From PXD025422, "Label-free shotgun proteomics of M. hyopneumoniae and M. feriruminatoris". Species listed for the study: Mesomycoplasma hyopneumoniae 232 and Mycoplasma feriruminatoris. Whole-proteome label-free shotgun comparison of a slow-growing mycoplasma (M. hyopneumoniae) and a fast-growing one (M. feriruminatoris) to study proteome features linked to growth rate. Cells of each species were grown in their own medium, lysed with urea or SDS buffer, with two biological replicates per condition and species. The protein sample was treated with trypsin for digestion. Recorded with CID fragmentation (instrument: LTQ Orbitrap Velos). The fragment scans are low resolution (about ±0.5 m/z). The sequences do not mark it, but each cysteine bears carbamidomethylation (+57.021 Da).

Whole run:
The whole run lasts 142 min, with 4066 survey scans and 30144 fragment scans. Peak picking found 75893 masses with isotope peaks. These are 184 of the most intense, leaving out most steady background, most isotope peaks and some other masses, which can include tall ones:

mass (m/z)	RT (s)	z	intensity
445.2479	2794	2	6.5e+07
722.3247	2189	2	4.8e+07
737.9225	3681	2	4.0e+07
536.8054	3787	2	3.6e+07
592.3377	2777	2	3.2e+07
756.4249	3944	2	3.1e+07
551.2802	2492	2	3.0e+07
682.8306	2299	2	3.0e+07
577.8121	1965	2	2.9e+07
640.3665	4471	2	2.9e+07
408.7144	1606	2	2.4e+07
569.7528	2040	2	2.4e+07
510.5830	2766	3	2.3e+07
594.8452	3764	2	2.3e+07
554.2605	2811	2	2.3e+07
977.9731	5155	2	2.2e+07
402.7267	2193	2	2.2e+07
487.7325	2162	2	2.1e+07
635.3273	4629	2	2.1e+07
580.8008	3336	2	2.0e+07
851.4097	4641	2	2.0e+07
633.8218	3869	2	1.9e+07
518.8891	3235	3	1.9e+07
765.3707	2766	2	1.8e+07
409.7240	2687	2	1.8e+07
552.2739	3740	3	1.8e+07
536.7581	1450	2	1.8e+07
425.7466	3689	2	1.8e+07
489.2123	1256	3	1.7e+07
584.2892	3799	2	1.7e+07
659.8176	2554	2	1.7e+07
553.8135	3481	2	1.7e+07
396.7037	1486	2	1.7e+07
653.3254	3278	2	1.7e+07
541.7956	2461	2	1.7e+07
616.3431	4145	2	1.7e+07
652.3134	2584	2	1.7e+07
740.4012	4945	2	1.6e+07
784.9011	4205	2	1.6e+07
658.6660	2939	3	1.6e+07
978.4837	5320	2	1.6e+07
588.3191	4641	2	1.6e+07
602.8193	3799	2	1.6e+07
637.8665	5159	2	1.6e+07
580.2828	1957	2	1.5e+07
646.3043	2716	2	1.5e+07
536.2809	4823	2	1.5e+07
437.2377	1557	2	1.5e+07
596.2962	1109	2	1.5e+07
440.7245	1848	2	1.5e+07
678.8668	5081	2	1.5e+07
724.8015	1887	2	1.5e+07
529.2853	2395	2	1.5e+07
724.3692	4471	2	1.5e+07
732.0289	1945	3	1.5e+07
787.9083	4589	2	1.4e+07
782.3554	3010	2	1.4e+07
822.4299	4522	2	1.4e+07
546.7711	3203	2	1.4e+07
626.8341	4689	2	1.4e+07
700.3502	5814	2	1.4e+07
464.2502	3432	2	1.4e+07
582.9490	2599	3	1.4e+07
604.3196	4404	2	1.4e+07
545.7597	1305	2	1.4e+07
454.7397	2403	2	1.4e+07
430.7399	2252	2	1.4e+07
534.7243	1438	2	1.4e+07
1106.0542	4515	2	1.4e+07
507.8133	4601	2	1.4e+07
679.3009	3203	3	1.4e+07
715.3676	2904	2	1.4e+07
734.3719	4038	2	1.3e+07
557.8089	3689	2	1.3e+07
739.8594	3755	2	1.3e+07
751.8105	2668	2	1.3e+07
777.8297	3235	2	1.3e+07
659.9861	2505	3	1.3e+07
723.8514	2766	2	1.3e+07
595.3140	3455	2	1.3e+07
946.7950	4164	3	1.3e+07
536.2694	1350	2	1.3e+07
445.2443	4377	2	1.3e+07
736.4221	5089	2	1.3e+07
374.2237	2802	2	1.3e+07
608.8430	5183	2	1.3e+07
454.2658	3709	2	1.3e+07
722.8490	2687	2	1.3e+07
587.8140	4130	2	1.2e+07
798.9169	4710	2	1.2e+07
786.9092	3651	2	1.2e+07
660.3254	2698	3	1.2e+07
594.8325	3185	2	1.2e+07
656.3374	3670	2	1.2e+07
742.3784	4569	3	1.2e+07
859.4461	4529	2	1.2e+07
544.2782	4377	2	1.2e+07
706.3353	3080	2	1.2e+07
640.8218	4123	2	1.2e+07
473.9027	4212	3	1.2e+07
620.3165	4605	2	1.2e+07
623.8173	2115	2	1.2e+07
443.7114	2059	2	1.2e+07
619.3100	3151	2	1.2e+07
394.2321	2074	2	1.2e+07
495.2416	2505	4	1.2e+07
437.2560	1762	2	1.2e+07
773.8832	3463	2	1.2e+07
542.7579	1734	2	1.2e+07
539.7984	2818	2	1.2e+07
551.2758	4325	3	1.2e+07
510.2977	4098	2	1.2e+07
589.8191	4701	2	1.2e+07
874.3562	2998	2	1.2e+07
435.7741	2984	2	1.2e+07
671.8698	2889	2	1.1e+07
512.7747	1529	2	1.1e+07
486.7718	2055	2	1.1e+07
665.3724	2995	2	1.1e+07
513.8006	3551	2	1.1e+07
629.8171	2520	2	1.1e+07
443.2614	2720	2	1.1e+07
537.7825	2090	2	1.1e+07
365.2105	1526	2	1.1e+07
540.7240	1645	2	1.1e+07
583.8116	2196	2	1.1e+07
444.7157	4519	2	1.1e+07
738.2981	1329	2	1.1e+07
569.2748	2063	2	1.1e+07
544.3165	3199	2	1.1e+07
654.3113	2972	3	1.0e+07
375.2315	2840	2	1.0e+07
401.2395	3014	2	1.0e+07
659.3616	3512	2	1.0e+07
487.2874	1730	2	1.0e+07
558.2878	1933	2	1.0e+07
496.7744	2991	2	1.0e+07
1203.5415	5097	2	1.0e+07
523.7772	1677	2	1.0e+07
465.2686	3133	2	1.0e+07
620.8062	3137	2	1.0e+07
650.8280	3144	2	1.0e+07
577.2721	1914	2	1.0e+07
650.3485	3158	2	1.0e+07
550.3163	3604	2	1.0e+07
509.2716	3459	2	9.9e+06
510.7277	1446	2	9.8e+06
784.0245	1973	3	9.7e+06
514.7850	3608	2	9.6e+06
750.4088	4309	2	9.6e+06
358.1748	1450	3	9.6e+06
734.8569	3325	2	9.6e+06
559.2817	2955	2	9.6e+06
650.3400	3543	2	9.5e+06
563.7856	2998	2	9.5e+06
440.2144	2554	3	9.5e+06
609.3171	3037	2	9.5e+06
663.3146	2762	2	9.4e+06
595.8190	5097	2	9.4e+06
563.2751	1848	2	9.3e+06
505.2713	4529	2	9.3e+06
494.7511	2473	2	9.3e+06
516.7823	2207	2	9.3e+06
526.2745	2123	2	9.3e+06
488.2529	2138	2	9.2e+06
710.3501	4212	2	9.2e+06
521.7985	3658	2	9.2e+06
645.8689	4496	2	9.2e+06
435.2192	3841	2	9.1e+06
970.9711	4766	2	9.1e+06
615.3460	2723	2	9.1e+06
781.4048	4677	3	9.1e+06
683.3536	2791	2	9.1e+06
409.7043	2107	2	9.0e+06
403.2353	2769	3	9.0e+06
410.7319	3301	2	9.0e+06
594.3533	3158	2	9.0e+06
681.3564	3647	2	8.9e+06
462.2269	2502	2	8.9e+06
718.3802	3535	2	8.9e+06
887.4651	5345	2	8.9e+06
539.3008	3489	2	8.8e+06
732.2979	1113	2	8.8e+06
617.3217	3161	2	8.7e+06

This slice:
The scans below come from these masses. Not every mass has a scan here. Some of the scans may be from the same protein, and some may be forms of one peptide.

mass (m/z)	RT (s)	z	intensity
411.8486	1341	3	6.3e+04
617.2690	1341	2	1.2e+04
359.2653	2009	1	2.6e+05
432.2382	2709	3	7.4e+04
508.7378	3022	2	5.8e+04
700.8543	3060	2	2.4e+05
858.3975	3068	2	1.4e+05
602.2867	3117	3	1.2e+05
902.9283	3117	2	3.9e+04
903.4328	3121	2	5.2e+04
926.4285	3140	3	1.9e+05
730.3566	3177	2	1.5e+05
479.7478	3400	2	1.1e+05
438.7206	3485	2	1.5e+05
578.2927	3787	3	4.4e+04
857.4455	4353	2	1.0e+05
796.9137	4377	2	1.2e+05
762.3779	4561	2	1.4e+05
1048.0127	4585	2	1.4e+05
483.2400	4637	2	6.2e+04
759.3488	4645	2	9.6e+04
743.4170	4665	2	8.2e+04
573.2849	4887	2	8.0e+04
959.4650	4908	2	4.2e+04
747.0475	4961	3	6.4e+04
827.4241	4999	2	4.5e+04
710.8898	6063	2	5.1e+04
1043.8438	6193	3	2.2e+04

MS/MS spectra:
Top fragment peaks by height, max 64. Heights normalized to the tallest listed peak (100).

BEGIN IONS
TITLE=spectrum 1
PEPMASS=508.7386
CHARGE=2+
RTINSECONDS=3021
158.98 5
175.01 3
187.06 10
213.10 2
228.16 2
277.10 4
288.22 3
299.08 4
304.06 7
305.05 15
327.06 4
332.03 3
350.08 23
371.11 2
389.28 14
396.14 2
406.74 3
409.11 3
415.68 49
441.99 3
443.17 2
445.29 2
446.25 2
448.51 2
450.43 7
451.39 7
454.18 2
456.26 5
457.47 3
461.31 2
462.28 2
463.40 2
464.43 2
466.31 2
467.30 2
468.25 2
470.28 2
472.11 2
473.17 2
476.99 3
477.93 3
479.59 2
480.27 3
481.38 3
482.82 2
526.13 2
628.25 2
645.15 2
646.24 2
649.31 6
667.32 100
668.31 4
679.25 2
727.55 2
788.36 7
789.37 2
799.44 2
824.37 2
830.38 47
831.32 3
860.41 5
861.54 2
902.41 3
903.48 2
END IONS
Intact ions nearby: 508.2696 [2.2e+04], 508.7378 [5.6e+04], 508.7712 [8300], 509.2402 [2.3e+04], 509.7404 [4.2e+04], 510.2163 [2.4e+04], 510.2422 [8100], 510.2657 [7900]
Putative peptide: DAYYDTIR 0.99
Peak labels: 158.98 (a2), 175.01 (y1), 187.06 (b2), 288.22 (y2), 332.03 (b3-H2O), 350.08 (b3), 389.28 (y3), 415.68 (y6 2+), 628.25 (b5), 649.31 (y5-H2O), 667.32 (y5), 668.31 (y5 13C), 824.37 (b7-H2O), 830.38 (y6), 831.32 (y6 13C)

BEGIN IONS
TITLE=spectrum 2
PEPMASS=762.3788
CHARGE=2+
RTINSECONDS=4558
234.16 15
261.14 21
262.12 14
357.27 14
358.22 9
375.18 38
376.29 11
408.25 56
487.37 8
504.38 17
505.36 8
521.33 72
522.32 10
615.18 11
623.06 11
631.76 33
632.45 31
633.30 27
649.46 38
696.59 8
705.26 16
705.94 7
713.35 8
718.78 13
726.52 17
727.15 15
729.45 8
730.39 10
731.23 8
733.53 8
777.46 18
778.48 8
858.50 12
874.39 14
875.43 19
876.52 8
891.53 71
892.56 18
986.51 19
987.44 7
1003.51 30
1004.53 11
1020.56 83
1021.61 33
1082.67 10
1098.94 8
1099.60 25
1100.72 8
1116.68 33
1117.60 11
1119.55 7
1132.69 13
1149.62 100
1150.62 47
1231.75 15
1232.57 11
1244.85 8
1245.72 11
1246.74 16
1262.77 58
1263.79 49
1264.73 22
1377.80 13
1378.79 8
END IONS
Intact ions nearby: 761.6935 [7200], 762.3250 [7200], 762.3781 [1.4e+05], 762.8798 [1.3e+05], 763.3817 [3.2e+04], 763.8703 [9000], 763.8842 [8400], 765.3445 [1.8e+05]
Putative peptide: NFLEENQQLFNK 0.99
Peak labels: 234.16 (a2), 261.14 (y2), 357.27 (b3-H2O), 375.18 (b3), 376.29 (b3 13C), 408.25 (y3), 487.37 (b4-NH3), 504.38 (b4 or y4-NH3), 521.33 (y4), 522.32 (y4 13C), 623.06 (y10-H2O 2+), 631.76 (y10 2+), 633.30 (b5), 649.46 (y5), 696.59 (y11-H2O 2+), 729.45 (b6-H2O), 730.39 (b6-NH3), 777.46 (y6), 778.48 (y6 13C), 858.50 (b7-NH3), 875.43 (b7), 876.52 (b7 13C), 891.53 (y7), 892.56 (y7 13C), 986.51 (b8-NH3), 987.44 (b8-NH3 13C), 1003.51 (b8), 1004.53 (b8 13C), 1020.56 (y8), 1021.61 (y8 13C), 1099.60 (b9-NH3), 1100.72 (b9-NH3 13C), 1116.68 (b9), 1117.60 (b9 13C), 1149.62 (y9), 1150.62 (y9 13C), 1244.85 (y10-H2O), 1245.72 (b10-H2O or y10-NH3), 1262.77 (y10), 1263.79 (y10 13C), 1377.80 (b11), 1378.79 (b11 13C)

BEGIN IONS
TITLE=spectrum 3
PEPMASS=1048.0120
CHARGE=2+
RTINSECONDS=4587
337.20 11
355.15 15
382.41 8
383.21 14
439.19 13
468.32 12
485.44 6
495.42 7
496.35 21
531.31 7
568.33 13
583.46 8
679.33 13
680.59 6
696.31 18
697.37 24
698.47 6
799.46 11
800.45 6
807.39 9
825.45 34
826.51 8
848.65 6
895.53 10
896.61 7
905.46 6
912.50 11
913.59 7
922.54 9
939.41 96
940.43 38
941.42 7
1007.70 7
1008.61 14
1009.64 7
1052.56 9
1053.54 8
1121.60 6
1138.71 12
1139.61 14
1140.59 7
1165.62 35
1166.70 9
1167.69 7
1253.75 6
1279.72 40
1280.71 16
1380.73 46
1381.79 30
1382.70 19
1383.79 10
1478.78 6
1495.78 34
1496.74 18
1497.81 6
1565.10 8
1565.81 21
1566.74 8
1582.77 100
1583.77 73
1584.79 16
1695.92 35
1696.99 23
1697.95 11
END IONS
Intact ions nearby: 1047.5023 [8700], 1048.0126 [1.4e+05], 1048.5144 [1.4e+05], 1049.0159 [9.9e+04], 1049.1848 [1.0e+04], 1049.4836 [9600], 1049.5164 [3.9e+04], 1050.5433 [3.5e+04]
Putative peptide: QGTIISDTNLLNEQEYEK 0.99
Peak labels: 382.41 (b4-H2O), 383.21 (b4-NH3), 439.19 (y3), 485.44 (a5), 495.42 (b5-H2O), 496.35 (b5-NH3), 568.33 (y4), 679.33 (y5-NH3), 696.31 (y5), 697.37 (b7-H2O), 799.46 (b8-NH3), 800.45 (b8-NH3 13C), 807.39 (y6-H2O), 825.45 (y6), 826.51 (y6 13C), 848.65 (y14 2+), 912.50 (b9-H2O), 922.54 (y7-NH3), 939.41 (y7), 940.43 (y7 13C), 1052.56 (y8), 1138.71 (b11-H2O), 1139.61 (b11-NH3), 1140.59 (b11-NH3 13C), 1165.62 (y9), 1166.70 (y9 13C), 1253.75 (b12-NH3), 1279.72 (y10), 1280.71 (y10 13C), 1380.73 (y11), 1478.78 (y12-NH3), 1495.78 (y12), 1496.74 (y12 13C), 1565.81 (y13-NH3), 1566.74 (y13-NH3 13C), 1582.77 (y13), 1583.77 (y13 13C), 1695.92 (y14), 1696.99 (y14 13C)

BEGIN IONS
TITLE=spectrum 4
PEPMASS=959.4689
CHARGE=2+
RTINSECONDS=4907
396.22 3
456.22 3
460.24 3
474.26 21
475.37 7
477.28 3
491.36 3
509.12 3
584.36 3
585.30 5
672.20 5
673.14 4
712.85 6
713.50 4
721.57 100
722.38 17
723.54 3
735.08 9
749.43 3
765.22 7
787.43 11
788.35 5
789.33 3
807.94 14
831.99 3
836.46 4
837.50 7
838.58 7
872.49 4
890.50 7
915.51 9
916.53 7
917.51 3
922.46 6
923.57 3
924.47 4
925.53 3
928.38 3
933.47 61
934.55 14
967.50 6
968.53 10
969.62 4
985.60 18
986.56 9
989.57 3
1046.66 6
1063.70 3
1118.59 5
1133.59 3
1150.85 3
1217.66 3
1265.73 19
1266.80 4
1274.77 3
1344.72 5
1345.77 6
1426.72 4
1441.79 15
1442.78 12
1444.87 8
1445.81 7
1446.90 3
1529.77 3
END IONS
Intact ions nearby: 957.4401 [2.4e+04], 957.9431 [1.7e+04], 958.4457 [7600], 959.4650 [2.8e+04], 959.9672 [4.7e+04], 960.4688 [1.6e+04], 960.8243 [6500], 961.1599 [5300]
Putative peptide: IEFSPPNSIPSFQPDDK 0.99
Peak labels: 456.22 (y4-H2O), 474.26 (y4), 475.37 (y4 13C), 477.28 (b4), 584.36 (y5-H2O), 585.30 (y5-NH3), 721.57 (y13 2+), 749.43 (y6), 836.46 (y7), 838.58 (y15 2+), 872.49 (b8), 915.51 (y8-H2O), 933.47 (y8), 934.55 (y8 13C), 967.50 (b9-H2O), 968.53 (b9-NH3), 969.62 (b9-NH3 13C), 985.60 (b9), 986.56 (b9 13C), 1046.66 (y9), 1133.59 (y10), 1344.72 (y12), 1426.72 (b13-H2O), 1441.79 (y13), 1442.78 (y13 13C), 1444.87 (b13), 1445.81 (b13 13C)

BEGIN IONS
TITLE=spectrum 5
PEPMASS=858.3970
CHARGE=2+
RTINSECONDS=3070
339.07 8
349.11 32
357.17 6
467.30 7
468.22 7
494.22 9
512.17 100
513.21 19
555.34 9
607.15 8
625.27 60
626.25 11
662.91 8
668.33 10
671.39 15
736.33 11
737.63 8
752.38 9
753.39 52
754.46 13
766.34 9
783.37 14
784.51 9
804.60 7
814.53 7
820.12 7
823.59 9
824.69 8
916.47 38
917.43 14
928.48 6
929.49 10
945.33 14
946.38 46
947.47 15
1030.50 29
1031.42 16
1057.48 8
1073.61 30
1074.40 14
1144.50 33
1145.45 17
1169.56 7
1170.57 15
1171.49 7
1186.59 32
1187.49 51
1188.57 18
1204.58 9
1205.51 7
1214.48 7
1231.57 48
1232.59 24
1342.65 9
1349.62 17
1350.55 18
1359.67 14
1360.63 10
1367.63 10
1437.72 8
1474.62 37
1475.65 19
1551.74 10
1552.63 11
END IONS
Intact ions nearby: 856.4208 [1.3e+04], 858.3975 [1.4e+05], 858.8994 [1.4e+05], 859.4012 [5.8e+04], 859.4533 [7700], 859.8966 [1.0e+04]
Putative peptide: QLDQSNNYQIYSDK 0.99
Peak labels: 339.07 (b3-H2O), 349.11 (y3), 357.17 (b3), 467.30 (b4-H2O), 494.22 (y4-H2O), 512.17 (y4), 513.21 (y4 13C), 555.34 (b5-NH3), 625.27 (y5), 626.25 (y5 13C), 668.33 (b6-H2O), 671.39 (y11-H2O 2+), 736.33 (y6-NH3), 753.39 (y6), 754.46 (y6 13C), 783.37 (b7-NH3), 784.51 (b7-NH3 13C), 916.47 (y7), 917.43 (y7 13C), 945.33 (b8-H2O), 946.38 (b8-NH3), 947.47 (b8-NH3 13C), 1030.50 (y8), 1031.42 (y8 13C), 1144.50 (y9), 1145.45 (y9 13C), 1186.59 (b10-H2O), 1187.49 (b10-NH3), 1188.57 (b10-NH3 13C), 1204.58 (b10), 1205.51 (b10 13C), 1214.48 (y10-NH3), 1231.57 (y10), 1232.59 (y10 13C), 1342.65 (y11-NH3), 1349.62 (b11-H2O), 1350.55 (b11-NH3), 1359.67 (y11), 1360.63 (y11 13C), 1367.63 (b11), 1437.72 (b12-NH3), 1474.62 (y12), 1475.65 (y12 13C), 1551.74 (b13-H2O), 1552.63 (b13-NH3)

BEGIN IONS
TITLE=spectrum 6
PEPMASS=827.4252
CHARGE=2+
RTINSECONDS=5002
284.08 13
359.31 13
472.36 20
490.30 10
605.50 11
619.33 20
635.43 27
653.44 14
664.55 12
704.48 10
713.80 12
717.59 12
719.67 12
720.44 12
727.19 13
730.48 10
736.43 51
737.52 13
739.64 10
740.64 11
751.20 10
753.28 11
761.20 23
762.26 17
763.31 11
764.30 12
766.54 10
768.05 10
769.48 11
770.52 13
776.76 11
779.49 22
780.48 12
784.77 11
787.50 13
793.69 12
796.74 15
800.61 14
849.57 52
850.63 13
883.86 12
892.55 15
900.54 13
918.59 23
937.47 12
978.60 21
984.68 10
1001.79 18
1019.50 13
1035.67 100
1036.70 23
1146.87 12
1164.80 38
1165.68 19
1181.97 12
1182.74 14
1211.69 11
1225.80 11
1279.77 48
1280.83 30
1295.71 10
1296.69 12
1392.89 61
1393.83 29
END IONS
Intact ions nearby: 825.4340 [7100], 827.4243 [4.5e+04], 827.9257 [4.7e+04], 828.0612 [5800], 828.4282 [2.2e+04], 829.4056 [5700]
Putative peptide: TCLDEGEITYIVIK 0.99
Peak labels: 359.31 (y3), 472.36 (y4), 490.30 (b4), 619.33 (b5), 635.43 (y5), 736.43 (y6), 737.52 (y6 13C), 849.57 (y7), 850.63 (y7 13C), 918.59 (b8), 978.60 (y8), 1019.50 (b9), 1035.67 (y9), 1036.70 (y9 13C), 1164.80 (y10), 1165.68 (y10 13C), 1279.77 (y11), 1280.83 (y11 13C), 1295.71 (b11), 1392.89 (y12), 1393.83 (y12 13C)

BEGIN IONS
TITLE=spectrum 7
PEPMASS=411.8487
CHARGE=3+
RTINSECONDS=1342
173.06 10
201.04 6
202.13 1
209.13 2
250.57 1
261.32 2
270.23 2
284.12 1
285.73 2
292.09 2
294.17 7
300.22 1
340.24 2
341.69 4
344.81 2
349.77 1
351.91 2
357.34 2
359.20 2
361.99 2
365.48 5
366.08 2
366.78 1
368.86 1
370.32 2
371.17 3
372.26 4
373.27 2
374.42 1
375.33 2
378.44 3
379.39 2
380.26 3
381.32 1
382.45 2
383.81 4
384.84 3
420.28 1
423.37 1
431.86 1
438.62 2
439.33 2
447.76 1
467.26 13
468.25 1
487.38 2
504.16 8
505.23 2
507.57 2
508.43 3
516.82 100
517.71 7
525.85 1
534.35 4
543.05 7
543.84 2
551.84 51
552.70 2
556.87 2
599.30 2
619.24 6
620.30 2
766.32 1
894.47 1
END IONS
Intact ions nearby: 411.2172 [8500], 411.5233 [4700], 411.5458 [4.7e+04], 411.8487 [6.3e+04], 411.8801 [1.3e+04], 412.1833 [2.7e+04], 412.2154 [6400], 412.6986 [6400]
Putative peptide: MAHQFDDQNK 0.99
Peak labels: 261.32 (y2), 340.24 (b3), 371.17 (y3-H2O), 372.26 (y3-NH3), 383.81 (y6 2+), 504.16 (y4), 505.23 (y4 13C), 551.84 (y9 2+), 619.24 (y5), 620.30 (y5 13C)

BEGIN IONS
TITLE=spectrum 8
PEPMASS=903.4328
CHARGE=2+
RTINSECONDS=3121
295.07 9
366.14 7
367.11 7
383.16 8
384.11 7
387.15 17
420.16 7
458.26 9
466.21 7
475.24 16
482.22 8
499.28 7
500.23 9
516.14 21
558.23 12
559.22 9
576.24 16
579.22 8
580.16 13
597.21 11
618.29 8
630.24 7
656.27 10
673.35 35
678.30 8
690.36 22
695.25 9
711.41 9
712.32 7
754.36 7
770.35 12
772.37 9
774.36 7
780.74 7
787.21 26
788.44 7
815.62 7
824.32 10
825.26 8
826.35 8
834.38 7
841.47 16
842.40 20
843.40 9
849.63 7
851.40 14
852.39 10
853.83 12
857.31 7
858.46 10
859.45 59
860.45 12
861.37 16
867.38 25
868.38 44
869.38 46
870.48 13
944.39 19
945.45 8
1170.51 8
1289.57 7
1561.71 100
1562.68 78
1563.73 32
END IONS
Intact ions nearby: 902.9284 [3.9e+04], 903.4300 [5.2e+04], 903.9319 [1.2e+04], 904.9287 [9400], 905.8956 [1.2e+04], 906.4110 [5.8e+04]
Putative peptide: FRPDGGQGEPEYLDPK isolated at M+1 0.75
Peak labels: 383.16 (b3-H2O), 499.28 (b4-NH3), 516.14 (b4), 579.22 (y10-H2O 2+), 618.29 (y5-NH3), 630.24 (b6), 861.37 (y7), 944.39 (b9), 945.45 (b9 13C), 1170.51 (b11), 1289.57 (y12), 1561.71 (b14), 1562.68 (b14 13C)

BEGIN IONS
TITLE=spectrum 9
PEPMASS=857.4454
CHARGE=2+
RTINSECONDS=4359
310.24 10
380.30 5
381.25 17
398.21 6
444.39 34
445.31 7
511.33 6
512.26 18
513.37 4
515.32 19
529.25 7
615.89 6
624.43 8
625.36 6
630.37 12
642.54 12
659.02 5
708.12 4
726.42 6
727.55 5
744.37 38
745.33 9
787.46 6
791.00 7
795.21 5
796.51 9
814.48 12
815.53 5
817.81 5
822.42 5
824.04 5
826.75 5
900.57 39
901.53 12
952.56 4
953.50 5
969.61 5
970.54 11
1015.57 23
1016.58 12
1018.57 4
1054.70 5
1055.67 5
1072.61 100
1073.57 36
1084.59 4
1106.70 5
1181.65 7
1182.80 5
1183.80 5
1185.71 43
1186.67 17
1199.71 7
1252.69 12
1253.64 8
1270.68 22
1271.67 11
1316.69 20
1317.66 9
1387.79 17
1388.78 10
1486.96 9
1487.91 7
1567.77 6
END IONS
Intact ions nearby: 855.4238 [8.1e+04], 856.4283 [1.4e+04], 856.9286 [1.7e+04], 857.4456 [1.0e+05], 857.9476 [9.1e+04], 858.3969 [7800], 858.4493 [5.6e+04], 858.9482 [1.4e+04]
Putative peptide: QVVAMLGDGVNDAPSLK 0.99
Peak labels: 310.24 (b3-NH3), 380.30 (b4-H2O), 381.25 (b4-NH3), 398.21 (b4), 444.39 (y4), 445.31 (y4 13C), 511.33 (b5-H2O), 512.26 (b5-NH3), 513.37 (b5-NH3 13C), 515.32 (y5), 529.25 (b5), 624.43 (b6-H2O), 630.37 (y6), 642.54 (b6), 659.02 (y13 2+), 726.42 (y7-H2O), 744.37 (y7), 745.33 (y7 13C), 796.51 (b8-H2O), 814.48 (b8), 815.53 (b8 13C), 900.57 (y9), 901.53 (y9 13C), 952.56 (b10-H2O), 953.50 (b10-NH3), 970.54 (b10), 1015.57 (y10), 1016.58 (y10 13C), 1054.70 (y11-H2O), 1072.61 (y11), 1073.57 (y11 13C), 1084.59 (b11), 1181.65 (b12-H2O), 1182.80 (b12-H2O 13C), 1185.71 (y12), 1186.67 (y12 13C), 1199.71 (b12), 1252.69 (b13-H2O), 1270.68 (b13), 1271.67 (b13 13C), 1316.69 (y13), 1317.66 (y13 13C), 1387.79 (y14), 1388.78 (y14 13C), 1486.96 (y15), 1487.91 (y15 13C), 1567.77 (b16)

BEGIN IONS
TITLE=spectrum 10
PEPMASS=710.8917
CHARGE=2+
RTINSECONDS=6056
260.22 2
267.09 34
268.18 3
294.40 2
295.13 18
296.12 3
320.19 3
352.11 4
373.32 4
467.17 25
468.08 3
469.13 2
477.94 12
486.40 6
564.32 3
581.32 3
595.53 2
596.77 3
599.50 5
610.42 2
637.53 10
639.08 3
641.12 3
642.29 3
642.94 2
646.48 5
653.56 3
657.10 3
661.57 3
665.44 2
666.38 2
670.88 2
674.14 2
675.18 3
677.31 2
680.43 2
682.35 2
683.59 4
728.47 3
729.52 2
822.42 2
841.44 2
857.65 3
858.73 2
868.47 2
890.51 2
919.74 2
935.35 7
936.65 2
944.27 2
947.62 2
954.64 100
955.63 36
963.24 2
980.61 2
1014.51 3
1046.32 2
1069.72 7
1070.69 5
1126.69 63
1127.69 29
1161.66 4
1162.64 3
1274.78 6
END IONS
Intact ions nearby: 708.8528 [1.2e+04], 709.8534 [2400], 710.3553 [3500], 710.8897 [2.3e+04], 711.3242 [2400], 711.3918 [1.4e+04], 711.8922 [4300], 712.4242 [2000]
Putative peptide: FFGDPEEILILK 0.99
Peak labels: 260.22 (y2), 267.09 (a2), 295.13 (b2), 352.11 (b3), 373.32 (y3), 467.17 (b4), 468.08 (b4 13C), 477.94 (y8 2+), 486.40 (y4), 564.32 (b5), 599.50 (y5), 637.53 (y11 2+), 728.47 (y6), 822.42 (b7), 857.65 (y7), 935.35 (b8), 936.65 (y8-H2O), 954.64 (y8), 955.63 (y8 13C), 1069.72 (y9), 1070.69 (y9 13C), 1126.69 (y10), 1127.69 (y10 13C), 1161.66 (b10), 1162.64 (b10 13C), 1274.78 (b11)

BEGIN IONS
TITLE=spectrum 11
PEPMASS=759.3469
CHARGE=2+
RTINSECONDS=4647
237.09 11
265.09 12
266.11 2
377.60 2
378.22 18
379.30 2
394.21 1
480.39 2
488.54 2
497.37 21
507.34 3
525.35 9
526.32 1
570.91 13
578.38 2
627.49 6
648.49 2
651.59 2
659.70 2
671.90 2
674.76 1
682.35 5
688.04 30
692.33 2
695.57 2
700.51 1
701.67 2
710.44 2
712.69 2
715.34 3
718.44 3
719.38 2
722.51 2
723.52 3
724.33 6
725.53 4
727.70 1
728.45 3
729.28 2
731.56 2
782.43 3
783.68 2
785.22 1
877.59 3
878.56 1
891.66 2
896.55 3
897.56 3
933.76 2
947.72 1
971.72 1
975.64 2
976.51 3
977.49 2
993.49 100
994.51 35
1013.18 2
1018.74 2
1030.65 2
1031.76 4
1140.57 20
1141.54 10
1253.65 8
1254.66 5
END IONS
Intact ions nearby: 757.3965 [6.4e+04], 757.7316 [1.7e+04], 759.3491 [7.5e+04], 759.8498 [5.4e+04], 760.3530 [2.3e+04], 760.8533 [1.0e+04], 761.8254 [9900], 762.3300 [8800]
Putative peptide: TYLFPNGFDDSNK 0.99
Peak labels: 237.09 (a2), 265.09 (b2), 378.22 (b3), 379.30 (b3 13C), 497.37 (a4 or y9 2+), 507.34 (b4-H2O), 525.35 (b4), 526.32 (b4 13C), 570.91 (y10 2+), 627.49 (y11 2+), 718.44 (b6-H2O), 782.43 (y7), 896.55 (y8), 976.51 (y9-NH3), 977.49 (y9-NH3 13C), 993.49 (y9), 994.51 (y9 13C), 1140.57 (y10), 1141.54 (y10 13C), 1253.65 (y11), 1254.66 (y11 13C)

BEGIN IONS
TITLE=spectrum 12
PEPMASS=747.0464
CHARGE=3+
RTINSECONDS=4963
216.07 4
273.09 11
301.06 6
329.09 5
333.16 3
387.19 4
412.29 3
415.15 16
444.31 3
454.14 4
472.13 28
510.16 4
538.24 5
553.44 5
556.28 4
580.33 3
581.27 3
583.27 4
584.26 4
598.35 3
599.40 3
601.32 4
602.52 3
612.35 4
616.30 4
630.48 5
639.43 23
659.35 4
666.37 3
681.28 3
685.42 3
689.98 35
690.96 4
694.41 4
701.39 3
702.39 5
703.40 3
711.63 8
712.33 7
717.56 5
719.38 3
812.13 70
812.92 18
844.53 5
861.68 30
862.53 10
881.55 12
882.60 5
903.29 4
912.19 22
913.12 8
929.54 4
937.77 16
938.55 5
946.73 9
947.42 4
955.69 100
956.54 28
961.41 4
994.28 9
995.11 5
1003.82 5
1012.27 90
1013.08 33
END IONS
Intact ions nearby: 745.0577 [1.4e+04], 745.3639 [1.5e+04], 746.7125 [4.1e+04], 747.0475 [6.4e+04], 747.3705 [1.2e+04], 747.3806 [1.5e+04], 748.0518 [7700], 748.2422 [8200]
Putative peptide: SQISTVMITGDNFHTGFAIAK isolated at M+1 0.90
Peak labels: 216.07 (b2), 329.09 (b3), 553.44 (y10 2+), 598.35 (b6-H2O), 616.30 (b6), 639.43 (y12 2+), 689.98 (y13 2+), 812.13 (y15 2+), 844.53 (y8), 861.68 (y16 2+), 912.19 (y17 2+), 955.69 (y18 2+), 961.41 (b9), 1012.27 (y19 2+)

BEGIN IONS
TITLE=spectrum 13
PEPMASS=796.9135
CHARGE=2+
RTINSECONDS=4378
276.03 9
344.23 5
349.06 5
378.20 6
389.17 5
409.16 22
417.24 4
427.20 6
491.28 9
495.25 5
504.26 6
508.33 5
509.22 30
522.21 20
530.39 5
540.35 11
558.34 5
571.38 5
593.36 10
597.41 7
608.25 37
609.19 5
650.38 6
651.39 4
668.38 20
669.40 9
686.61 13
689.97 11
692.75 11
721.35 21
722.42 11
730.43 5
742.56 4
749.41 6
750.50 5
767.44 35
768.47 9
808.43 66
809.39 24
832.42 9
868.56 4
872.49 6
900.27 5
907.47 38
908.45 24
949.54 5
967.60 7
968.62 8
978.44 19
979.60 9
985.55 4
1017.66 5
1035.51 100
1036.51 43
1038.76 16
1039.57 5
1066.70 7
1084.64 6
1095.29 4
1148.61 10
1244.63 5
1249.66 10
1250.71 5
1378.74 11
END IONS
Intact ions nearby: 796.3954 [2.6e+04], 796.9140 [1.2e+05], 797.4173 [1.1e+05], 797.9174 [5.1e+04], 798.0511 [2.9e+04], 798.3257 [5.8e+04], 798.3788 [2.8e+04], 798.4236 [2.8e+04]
Putative peptide: TIETLGAVSIVCSDK 0.99
Peak labels: 344.23 (b3), 349.06 (y3), 417.24 (a4), 427.20 (b4-H2O), 491.28 (y4-H2O), 509.22 (y4), 530.39 (a5), 540.35 (b5-H2O), 558.34 (b5), 597.41 (b6-H2O), 608.25 (y5), 609.19 (y5 13C), 668.38 (b7-H2O), 669.40 (b7-H2O 13C), 689.97 (y13 2+), 721.35 (y6), 722.42 (y6 13C), 767.44 (b8-H2O), 768.47 (b8-H2O 13C), 808.43 (y7), 809.39 (y7 13C), 872.49 (b9), 907.47 (y8), 908.45 (y8 13C), 967.60 (b10-H2O), 978.44 (y9), 979.60 (y9 13C), 985.55 (b10), 1017.66 (y10-H2O), 1035.51 (y10), 1036.51 (y10 13C), 1066.70 (b11-H2O), 1084.64 (b11), 1148.61 (y11), 1244.63 (b12), 1249.66 (y12), 1250.71 (y12 13C), 1378.74 (y13)

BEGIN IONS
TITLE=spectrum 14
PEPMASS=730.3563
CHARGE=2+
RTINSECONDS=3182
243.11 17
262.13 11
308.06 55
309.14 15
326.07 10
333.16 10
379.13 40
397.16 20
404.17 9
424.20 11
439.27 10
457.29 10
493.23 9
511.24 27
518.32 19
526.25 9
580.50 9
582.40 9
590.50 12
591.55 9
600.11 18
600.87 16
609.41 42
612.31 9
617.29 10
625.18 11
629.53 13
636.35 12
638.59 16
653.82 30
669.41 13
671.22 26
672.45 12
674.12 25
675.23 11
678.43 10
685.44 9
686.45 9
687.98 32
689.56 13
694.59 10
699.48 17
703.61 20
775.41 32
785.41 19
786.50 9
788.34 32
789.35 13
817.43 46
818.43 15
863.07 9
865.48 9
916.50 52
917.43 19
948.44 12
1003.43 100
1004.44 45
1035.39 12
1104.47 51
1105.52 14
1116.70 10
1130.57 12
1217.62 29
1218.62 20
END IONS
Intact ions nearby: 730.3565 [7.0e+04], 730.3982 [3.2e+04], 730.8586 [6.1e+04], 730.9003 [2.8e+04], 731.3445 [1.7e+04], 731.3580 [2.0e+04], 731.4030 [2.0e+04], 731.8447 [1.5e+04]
Putative peptide: LELTSQNYSYNK 0.99
Peak labels: 243.11 (b2), 424.20 (y3), 439.27 (b4-H2O), 457.29 (b4), 493.23 (y4-H2O or y8-H2O 2+), 511.24 (y4), 526.25 (b5-H2O), 609.41 (y10 2+), 788.34 (y6), 789.35 (y6 13C), 916.50 (y7), 917.43 (y7 13C), 1003.43 (y8), 1004.44 (y8 13C), 1104.47 (y9), 1105.52 (y9 13C), 1217.62 (y10), 1218.62 (y10 13C)

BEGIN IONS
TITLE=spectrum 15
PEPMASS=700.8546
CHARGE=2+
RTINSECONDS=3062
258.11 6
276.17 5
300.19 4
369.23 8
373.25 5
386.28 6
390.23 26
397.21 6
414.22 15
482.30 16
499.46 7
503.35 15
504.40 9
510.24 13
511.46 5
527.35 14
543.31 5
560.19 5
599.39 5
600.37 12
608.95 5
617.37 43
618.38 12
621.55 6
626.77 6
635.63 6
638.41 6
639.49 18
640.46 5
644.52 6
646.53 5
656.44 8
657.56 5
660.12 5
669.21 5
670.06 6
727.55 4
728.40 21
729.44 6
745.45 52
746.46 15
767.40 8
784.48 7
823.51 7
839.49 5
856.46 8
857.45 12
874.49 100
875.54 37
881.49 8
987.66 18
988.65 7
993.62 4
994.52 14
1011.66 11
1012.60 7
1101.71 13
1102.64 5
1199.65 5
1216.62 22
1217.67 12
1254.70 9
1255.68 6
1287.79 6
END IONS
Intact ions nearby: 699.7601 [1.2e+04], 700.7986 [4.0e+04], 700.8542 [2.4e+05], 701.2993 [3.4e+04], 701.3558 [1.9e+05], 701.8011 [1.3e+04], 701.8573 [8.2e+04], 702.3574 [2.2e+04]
Putative peptide: IADNLEQNLNEK 0.99
Peak labels: 258.11 (y2-H2O), 276.17 (y2), 300.19 (b3), 386.28 (a4), 390.23 (y3), 397.21 (b4-NH3), 414.22 (b4), 499.46 (a5), 503.35 (y4), 510.24 (b5-NH3), 527.35 (b5), 599.39 (y5-H2O), 600.37 (y5-NH3), 608.95 (y10 2+), 617.37 (y5), 618.38 (y5 13C), 638.41 (b6-H2O), 644.52 (y11 2+), 656.44 (b6), 728.40 (y6-NH3), 729.44 (y6-NH3 13C), 745.45 (y6), 746.46 (y6 13C), 767.40 (b7-NH3), 784.48 (b7), 856.46 (y7-H2O), 857.45 (y7-NH3), 874.49 (y7), 875.54 (y7 13C), 881.49 (b8-NH3), 987.66 (y8), 988.65 (y8 13C), 993.62 (b9-H2O), 994.52 (b9-NH3), 1011.66 (b9), 1012.60 (b9 13C), 1101.71 (y9), 1102.64 (y9 13C), 1199.65 (y10-NH3), 1216.62 (y10), 1217.67 (y10 13C), 1254.70 (b11), 1255.68 (b11 13C), 1287.79 (y11)

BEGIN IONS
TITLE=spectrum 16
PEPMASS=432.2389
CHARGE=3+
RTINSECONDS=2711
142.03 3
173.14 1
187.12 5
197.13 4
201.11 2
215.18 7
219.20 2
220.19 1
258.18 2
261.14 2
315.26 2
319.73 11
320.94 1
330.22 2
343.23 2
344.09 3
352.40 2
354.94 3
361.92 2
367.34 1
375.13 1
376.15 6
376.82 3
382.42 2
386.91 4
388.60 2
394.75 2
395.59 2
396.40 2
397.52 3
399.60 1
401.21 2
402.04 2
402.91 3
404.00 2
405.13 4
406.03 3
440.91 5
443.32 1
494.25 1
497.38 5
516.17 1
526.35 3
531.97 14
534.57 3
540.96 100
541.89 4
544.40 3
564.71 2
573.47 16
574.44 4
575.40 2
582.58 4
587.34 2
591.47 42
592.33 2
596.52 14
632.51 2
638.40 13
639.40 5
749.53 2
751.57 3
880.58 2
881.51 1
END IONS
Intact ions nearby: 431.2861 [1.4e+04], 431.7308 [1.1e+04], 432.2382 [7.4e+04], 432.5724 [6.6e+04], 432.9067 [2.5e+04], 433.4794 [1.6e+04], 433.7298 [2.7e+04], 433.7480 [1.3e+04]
Putative peptide: ITSIEIPEHQK 0.99
Peak labels: 187.12 (a2), 197.13 (b2-H2O), 215.18 (b2), 319.73 (y5 2+), 440.91 (y7 2+), 497.38 (y8 2+), 526.35 (b5-H2O), 531.97 (y9-H2O 2+), 540.96 (y9 2+), 544.40 (b5), 591.47 (y10 2+), 638.40 (y5), 751.57 (y6)

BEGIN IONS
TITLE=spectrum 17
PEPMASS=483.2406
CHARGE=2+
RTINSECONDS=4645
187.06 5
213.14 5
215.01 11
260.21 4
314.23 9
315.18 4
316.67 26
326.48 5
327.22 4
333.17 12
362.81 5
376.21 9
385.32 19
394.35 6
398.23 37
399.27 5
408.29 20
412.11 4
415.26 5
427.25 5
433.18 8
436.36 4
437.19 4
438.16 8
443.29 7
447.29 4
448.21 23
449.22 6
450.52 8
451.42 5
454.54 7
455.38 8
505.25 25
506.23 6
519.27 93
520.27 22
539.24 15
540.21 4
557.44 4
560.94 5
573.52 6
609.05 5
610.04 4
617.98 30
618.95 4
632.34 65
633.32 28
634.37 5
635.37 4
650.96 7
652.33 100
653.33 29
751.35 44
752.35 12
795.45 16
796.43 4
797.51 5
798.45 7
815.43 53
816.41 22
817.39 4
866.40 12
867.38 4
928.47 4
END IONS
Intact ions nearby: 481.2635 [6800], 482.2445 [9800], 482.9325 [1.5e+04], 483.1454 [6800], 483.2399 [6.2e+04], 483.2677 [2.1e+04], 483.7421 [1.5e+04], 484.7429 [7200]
Putative peptide: VDVFGDWK 0.98
Peak labels: 187.06 (a2), 215.01 (b2), 314.23 (b3), 333.17 (y2), 376.21 (y6 2+), 443.29 (b4-H2O), 448.21 (y3), 449.22 (y3 13C), 505.25 (y4), 506.23 (y4 13C), 633.32 (b6), 652.33 (y5), 653.33 (y5 13C), 751.35 (y6), 752.35 (y6 13C), 866.40 (y7), 867.38 (y7 13C)

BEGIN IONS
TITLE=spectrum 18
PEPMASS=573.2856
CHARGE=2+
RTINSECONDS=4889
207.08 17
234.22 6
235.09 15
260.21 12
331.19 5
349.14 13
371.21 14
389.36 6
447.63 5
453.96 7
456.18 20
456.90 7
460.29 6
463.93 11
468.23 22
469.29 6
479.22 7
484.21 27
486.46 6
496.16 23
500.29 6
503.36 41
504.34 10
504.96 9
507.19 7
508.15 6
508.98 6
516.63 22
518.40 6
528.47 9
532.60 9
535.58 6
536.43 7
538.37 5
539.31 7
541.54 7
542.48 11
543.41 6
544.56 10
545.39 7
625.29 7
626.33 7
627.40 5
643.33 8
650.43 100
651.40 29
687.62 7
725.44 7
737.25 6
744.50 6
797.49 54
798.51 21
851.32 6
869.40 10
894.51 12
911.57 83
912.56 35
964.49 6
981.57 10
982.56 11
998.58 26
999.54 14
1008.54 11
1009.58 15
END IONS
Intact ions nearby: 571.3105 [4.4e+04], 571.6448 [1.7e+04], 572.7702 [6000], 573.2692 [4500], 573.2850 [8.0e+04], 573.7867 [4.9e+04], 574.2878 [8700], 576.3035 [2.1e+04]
Putative peptide: FSNFFNEIK 0.99
Peak labels: 207.08 (a2), 235.09 (b2), 260.21 (y2), 331.19 (b3-H2O), 349.14 (b3), 371.21 (y3-H2O), 389.36 (y3), 479.22 (b4-NH3), 496.16 (b4), 503.36 (y4), 504.34 (y4 13C), 625.29 (b5-H2O), 643.33 (b5), 650.43 (y5), 651.40 (y5 13C), 797.49 (y6), 798.51 (y6 13C), 869.40 (b7-NH3), 894.51 (y7-NH3), 911.57 (y7), 912.56 (y7 13C), 981.57 (y8-NH3 or b8-H2O), 982.56 (b8-NH3), 998.58 (y8), 999.54 (b8)

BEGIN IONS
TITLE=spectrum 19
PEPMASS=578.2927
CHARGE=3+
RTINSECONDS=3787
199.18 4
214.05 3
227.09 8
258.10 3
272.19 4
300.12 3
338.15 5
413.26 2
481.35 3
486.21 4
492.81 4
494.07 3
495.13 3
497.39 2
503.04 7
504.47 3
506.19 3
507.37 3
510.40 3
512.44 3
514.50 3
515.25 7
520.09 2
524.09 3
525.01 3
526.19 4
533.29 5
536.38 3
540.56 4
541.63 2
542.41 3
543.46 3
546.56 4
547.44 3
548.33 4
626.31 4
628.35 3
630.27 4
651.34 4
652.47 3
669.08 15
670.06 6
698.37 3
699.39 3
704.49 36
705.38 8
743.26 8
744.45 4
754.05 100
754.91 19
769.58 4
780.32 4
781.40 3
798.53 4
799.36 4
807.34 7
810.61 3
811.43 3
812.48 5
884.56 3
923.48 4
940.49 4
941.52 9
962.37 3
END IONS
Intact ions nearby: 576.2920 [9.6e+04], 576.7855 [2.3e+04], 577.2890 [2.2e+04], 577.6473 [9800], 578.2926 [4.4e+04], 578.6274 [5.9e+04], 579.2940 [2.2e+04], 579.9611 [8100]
Putative peptide: LLVANDYHPDSIYGR 0.85
Peak labels: 227.09 (b2), 626.31 (b6), 669.08 (y11 2+), 704.49 (y12 2+), 754.05 (y13 2+), 807.34 (y7)

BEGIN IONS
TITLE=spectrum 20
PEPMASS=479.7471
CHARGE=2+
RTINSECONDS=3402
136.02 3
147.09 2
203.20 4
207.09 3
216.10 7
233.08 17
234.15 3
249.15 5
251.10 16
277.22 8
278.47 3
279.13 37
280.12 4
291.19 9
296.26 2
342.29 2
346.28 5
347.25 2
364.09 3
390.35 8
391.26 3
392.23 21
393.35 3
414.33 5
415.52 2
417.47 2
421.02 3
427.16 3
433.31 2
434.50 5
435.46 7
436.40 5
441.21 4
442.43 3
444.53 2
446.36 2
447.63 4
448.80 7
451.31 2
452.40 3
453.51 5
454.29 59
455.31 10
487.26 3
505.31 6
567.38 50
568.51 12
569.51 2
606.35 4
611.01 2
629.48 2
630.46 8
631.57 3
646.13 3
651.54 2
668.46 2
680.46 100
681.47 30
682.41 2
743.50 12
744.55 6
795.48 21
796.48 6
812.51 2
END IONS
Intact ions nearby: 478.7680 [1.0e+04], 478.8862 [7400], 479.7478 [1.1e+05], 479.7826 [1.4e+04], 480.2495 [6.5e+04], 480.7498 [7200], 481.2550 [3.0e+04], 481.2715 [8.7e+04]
Putative peptide: YDLIYGSK 0.99
Peak labels: 147.09 (y1), 234.15 (y2), 251.10 (a2), 279.13 (b2), 291.19 (y3), 392.23 (b3), 393.35 (b3 13C), 454.29 (y4), 455.31 (y4 13C), 487.26 (b4-H2O), 505.31 (b4), 567.38 (y5), 568.51 (y5 13C), 668.46 (b5), 680.46 (y6), 681.47 (y6 13C), 795.48 (y7), 796.48 (y7 13C), 812.51 (b7)

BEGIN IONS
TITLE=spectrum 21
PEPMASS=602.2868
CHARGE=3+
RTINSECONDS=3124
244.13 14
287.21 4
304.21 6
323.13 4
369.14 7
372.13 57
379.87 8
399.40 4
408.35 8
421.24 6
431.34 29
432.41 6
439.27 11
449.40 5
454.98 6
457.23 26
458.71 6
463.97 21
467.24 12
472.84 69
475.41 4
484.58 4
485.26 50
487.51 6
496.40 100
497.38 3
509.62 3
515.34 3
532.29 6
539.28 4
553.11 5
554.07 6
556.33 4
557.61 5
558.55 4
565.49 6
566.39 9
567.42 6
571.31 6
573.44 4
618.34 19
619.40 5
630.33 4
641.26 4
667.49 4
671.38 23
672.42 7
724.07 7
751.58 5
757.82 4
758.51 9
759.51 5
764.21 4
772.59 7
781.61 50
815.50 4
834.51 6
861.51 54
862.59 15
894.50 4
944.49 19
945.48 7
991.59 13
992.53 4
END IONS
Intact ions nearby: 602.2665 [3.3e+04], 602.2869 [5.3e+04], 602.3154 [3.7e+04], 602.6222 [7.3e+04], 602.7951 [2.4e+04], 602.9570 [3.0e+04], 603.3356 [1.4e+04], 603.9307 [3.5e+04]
Putative peptide: FRPDGGQGEPEYLDPK 0.99
Peak labels: 244.13 (y2), 304.21 (b2), 379.87 (b7 2+), 408.35 (b8 2+), 431.34 (y7 2+), 463.97 (b9-H2O 2+), 472.84 (b9 2+), 556.33 (b5-NH3), 573.44 (b5), 618.34 (y5-NH3), 619.40 (y5-NH3 13C), 630.33 (b6), 667.49 (b12 2+), 724.07 (b13 2+), 751.58 (y14 2+), 758.51 (b7), 759.51 (b7 13C), 781.61 (b14 2+), 815.50 (b8), 861.51 (y7), 862.59 (y7 13C), 944.49 (b9), 945.48 (b9 13C)

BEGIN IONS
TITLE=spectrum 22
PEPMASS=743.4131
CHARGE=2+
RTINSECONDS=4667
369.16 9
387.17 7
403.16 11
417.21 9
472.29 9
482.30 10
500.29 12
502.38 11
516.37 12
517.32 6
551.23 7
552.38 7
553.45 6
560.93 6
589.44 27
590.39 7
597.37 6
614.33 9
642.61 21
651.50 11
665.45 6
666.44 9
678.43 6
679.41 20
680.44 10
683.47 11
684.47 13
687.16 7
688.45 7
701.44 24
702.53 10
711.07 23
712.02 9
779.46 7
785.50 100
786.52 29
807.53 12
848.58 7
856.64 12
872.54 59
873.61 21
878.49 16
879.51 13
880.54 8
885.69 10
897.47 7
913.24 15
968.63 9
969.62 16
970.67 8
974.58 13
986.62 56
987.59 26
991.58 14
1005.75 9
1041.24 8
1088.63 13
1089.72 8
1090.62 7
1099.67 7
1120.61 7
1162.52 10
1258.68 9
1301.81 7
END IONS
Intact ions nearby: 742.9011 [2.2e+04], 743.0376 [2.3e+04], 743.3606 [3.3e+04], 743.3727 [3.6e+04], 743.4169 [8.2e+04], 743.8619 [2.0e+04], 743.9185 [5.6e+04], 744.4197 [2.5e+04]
Putative peptide: ALSDLNSPVSTIIR 0.90
Peak labels: 369.16 (b4-H2O), 387.17 (b4), 472.29 (a5), 482.30 (b5-H2O), 500.29 (b5), 502.38 (y4), 589.44 (y5), 590.39 (y5 13C), 597.37 (b6-NH3), 614.33 (b6), 651.50 (y12 2+), 688.45 (y6), 701.44 (b7), 702.53 (b7 13C), 785.50 (y7), 786.52 (y7 13C), 872.54 (y8), 873.61 (y8 13C), 897.47 (b9), 968.63 (y9-H2O), 969.62 (y9-NH3), 970.67 (y9-NH3 13C), 986.62 (y9), 987.59 (y9 13C), 1099.67 (y10), 1301.81 (y12)

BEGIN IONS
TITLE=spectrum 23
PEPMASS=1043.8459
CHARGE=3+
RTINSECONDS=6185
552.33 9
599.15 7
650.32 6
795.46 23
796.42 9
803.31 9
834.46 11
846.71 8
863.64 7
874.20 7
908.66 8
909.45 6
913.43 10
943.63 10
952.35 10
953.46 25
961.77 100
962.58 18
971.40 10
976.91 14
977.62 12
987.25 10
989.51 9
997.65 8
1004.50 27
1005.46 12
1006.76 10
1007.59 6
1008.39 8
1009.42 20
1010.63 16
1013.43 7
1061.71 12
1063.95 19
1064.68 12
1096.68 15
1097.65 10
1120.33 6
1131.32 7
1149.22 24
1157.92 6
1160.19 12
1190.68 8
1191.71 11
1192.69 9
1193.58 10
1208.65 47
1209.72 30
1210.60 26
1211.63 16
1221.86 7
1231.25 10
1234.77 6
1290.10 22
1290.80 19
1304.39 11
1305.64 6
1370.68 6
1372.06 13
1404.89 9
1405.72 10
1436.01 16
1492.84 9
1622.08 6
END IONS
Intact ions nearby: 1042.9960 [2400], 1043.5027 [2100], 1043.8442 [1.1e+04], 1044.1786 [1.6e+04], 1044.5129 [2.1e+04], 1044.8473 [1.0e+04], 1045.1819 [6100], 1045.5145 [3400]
Putative peptide: LAPNQFYGLGFPVSEGELNSTLNEYQNK 0.90
Peak labels: 552.33 (y4), 795.46 (y6), 796.42 (y6 13C), 834.46 (b7), 863.64 (y15 2+), 908.66 (y7), 913.43 (y16 2+), 961.77 (y17 2+), 1004.50 (b9), 1005.46 (b9 13C), 1009.42 (y8), 1061.71 (b10), 1063.95 (y19 2+), 1096.68 (y9), 1097.65 (y9 13C), 1120.33 (y20 2+), 1190.68 (b11-H2O), 1191.71 (b11-NH3), 1192.69 (b11-NH3 13C), 1193.58 (y10-NH3), 1208.65 (b11), 1209.72 (b11 13C), 1290.10 (b24 2+), 1404.89 (b13)

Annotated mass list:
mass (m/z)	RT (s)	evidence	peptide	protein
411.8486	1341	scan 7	MAHQFDDQNK	mhp413
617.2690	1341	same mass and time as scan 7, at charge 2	MAHQFDDQNK	mhp413
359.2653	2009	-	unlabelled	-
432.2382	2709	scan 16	ITSIEIPEHQK	mhp630
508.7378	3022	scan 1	DAYYDTIR	mhp630
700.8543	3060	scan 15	IADNLEQNLNEK	pacL
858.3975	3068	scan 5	QLDQSNNYQIYSDK	mhp630
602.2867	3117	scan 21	FRPDGGQGEPEYLDPK	mhp630
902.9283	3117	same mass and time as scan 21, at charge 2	FRPDGGQGEPEYLDPK	mhp630
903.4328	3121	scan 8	FRPDGGQGEPEYLDPK isolated at M+1 (uncertain)	mhp630, if the peptide is right
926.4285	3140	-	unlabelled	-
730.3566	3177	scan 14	LELTSQNYSYNK	mhp413
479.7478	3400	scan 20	YDLIYGSK	mhp630
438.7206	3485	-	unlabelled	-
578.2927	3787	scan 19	LLVANDYHPDSIYGR	mhp630
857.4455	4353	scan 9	QVVAMLGDGVNDAPSLK	pacL
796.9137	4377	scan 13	TIETLGAVSIVCSDK	pacL
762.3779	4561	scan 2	NFLEENQQLFNK	pacL
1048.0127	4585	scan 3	QGTIISDTNLLNEQEYEK	mhp630
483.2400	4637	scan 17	VDVFGDWK	mhp630
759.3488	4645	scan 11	TYLFPNGFDDSNK	mhp630
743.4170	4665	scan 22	ALSDLNSPVSTIIR	pacL
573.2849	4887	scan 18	FSNFFNEIK	mhp413
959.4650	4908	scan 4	IEFSPPNSIPSFQPDDK	mhp413
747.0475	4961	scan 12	SQISTVMITGDNFHTGFAIAK isolated at M+1	pacL
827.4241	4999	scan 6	TCLDEGEITYIVIK	mhp413
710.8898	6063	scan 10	FFGDPEEILILK	pacL
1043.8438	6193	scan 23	LAPNQFYGLGFPVSEGELNSTLNEYQNK	mhp630

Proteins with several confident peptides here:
- Scans 1, 3, 5, 11, 16, 17, 19, 20, 21 and 23: 10 peptides of DUF31 domain-containing protein (mhp630, Q5ZZS7, Mesomycoplasma hyopneumoniae). These scans cover residues 205-215, 270-285, 327-341, 382-389, 405-418, 498-543, 694-701 and 722-742 of its 742 residues. Scan 8 may belong here too.
- Scans 2, 9, 10, 12, 13, 15 and 22: 7 peptides of Cation-transporting P-type ATPase (pacL, Q601U0, Mesomycoplasma hyopneumoniae). These scans cover residues 128-141, 333-347, 392-403, 458-469, 531-551, 604-620 and 729-740 of its 871 residues.
- Scans 4, 6, 7, 14 and 18: 5 peptides of Lipoprotein (mhp413, Q600P2, Mesomycoplasma hyopneumoniae). These scans cover residues 25-41, 49-60, 65-73, 90-103 and 135-144 of its 175 residues.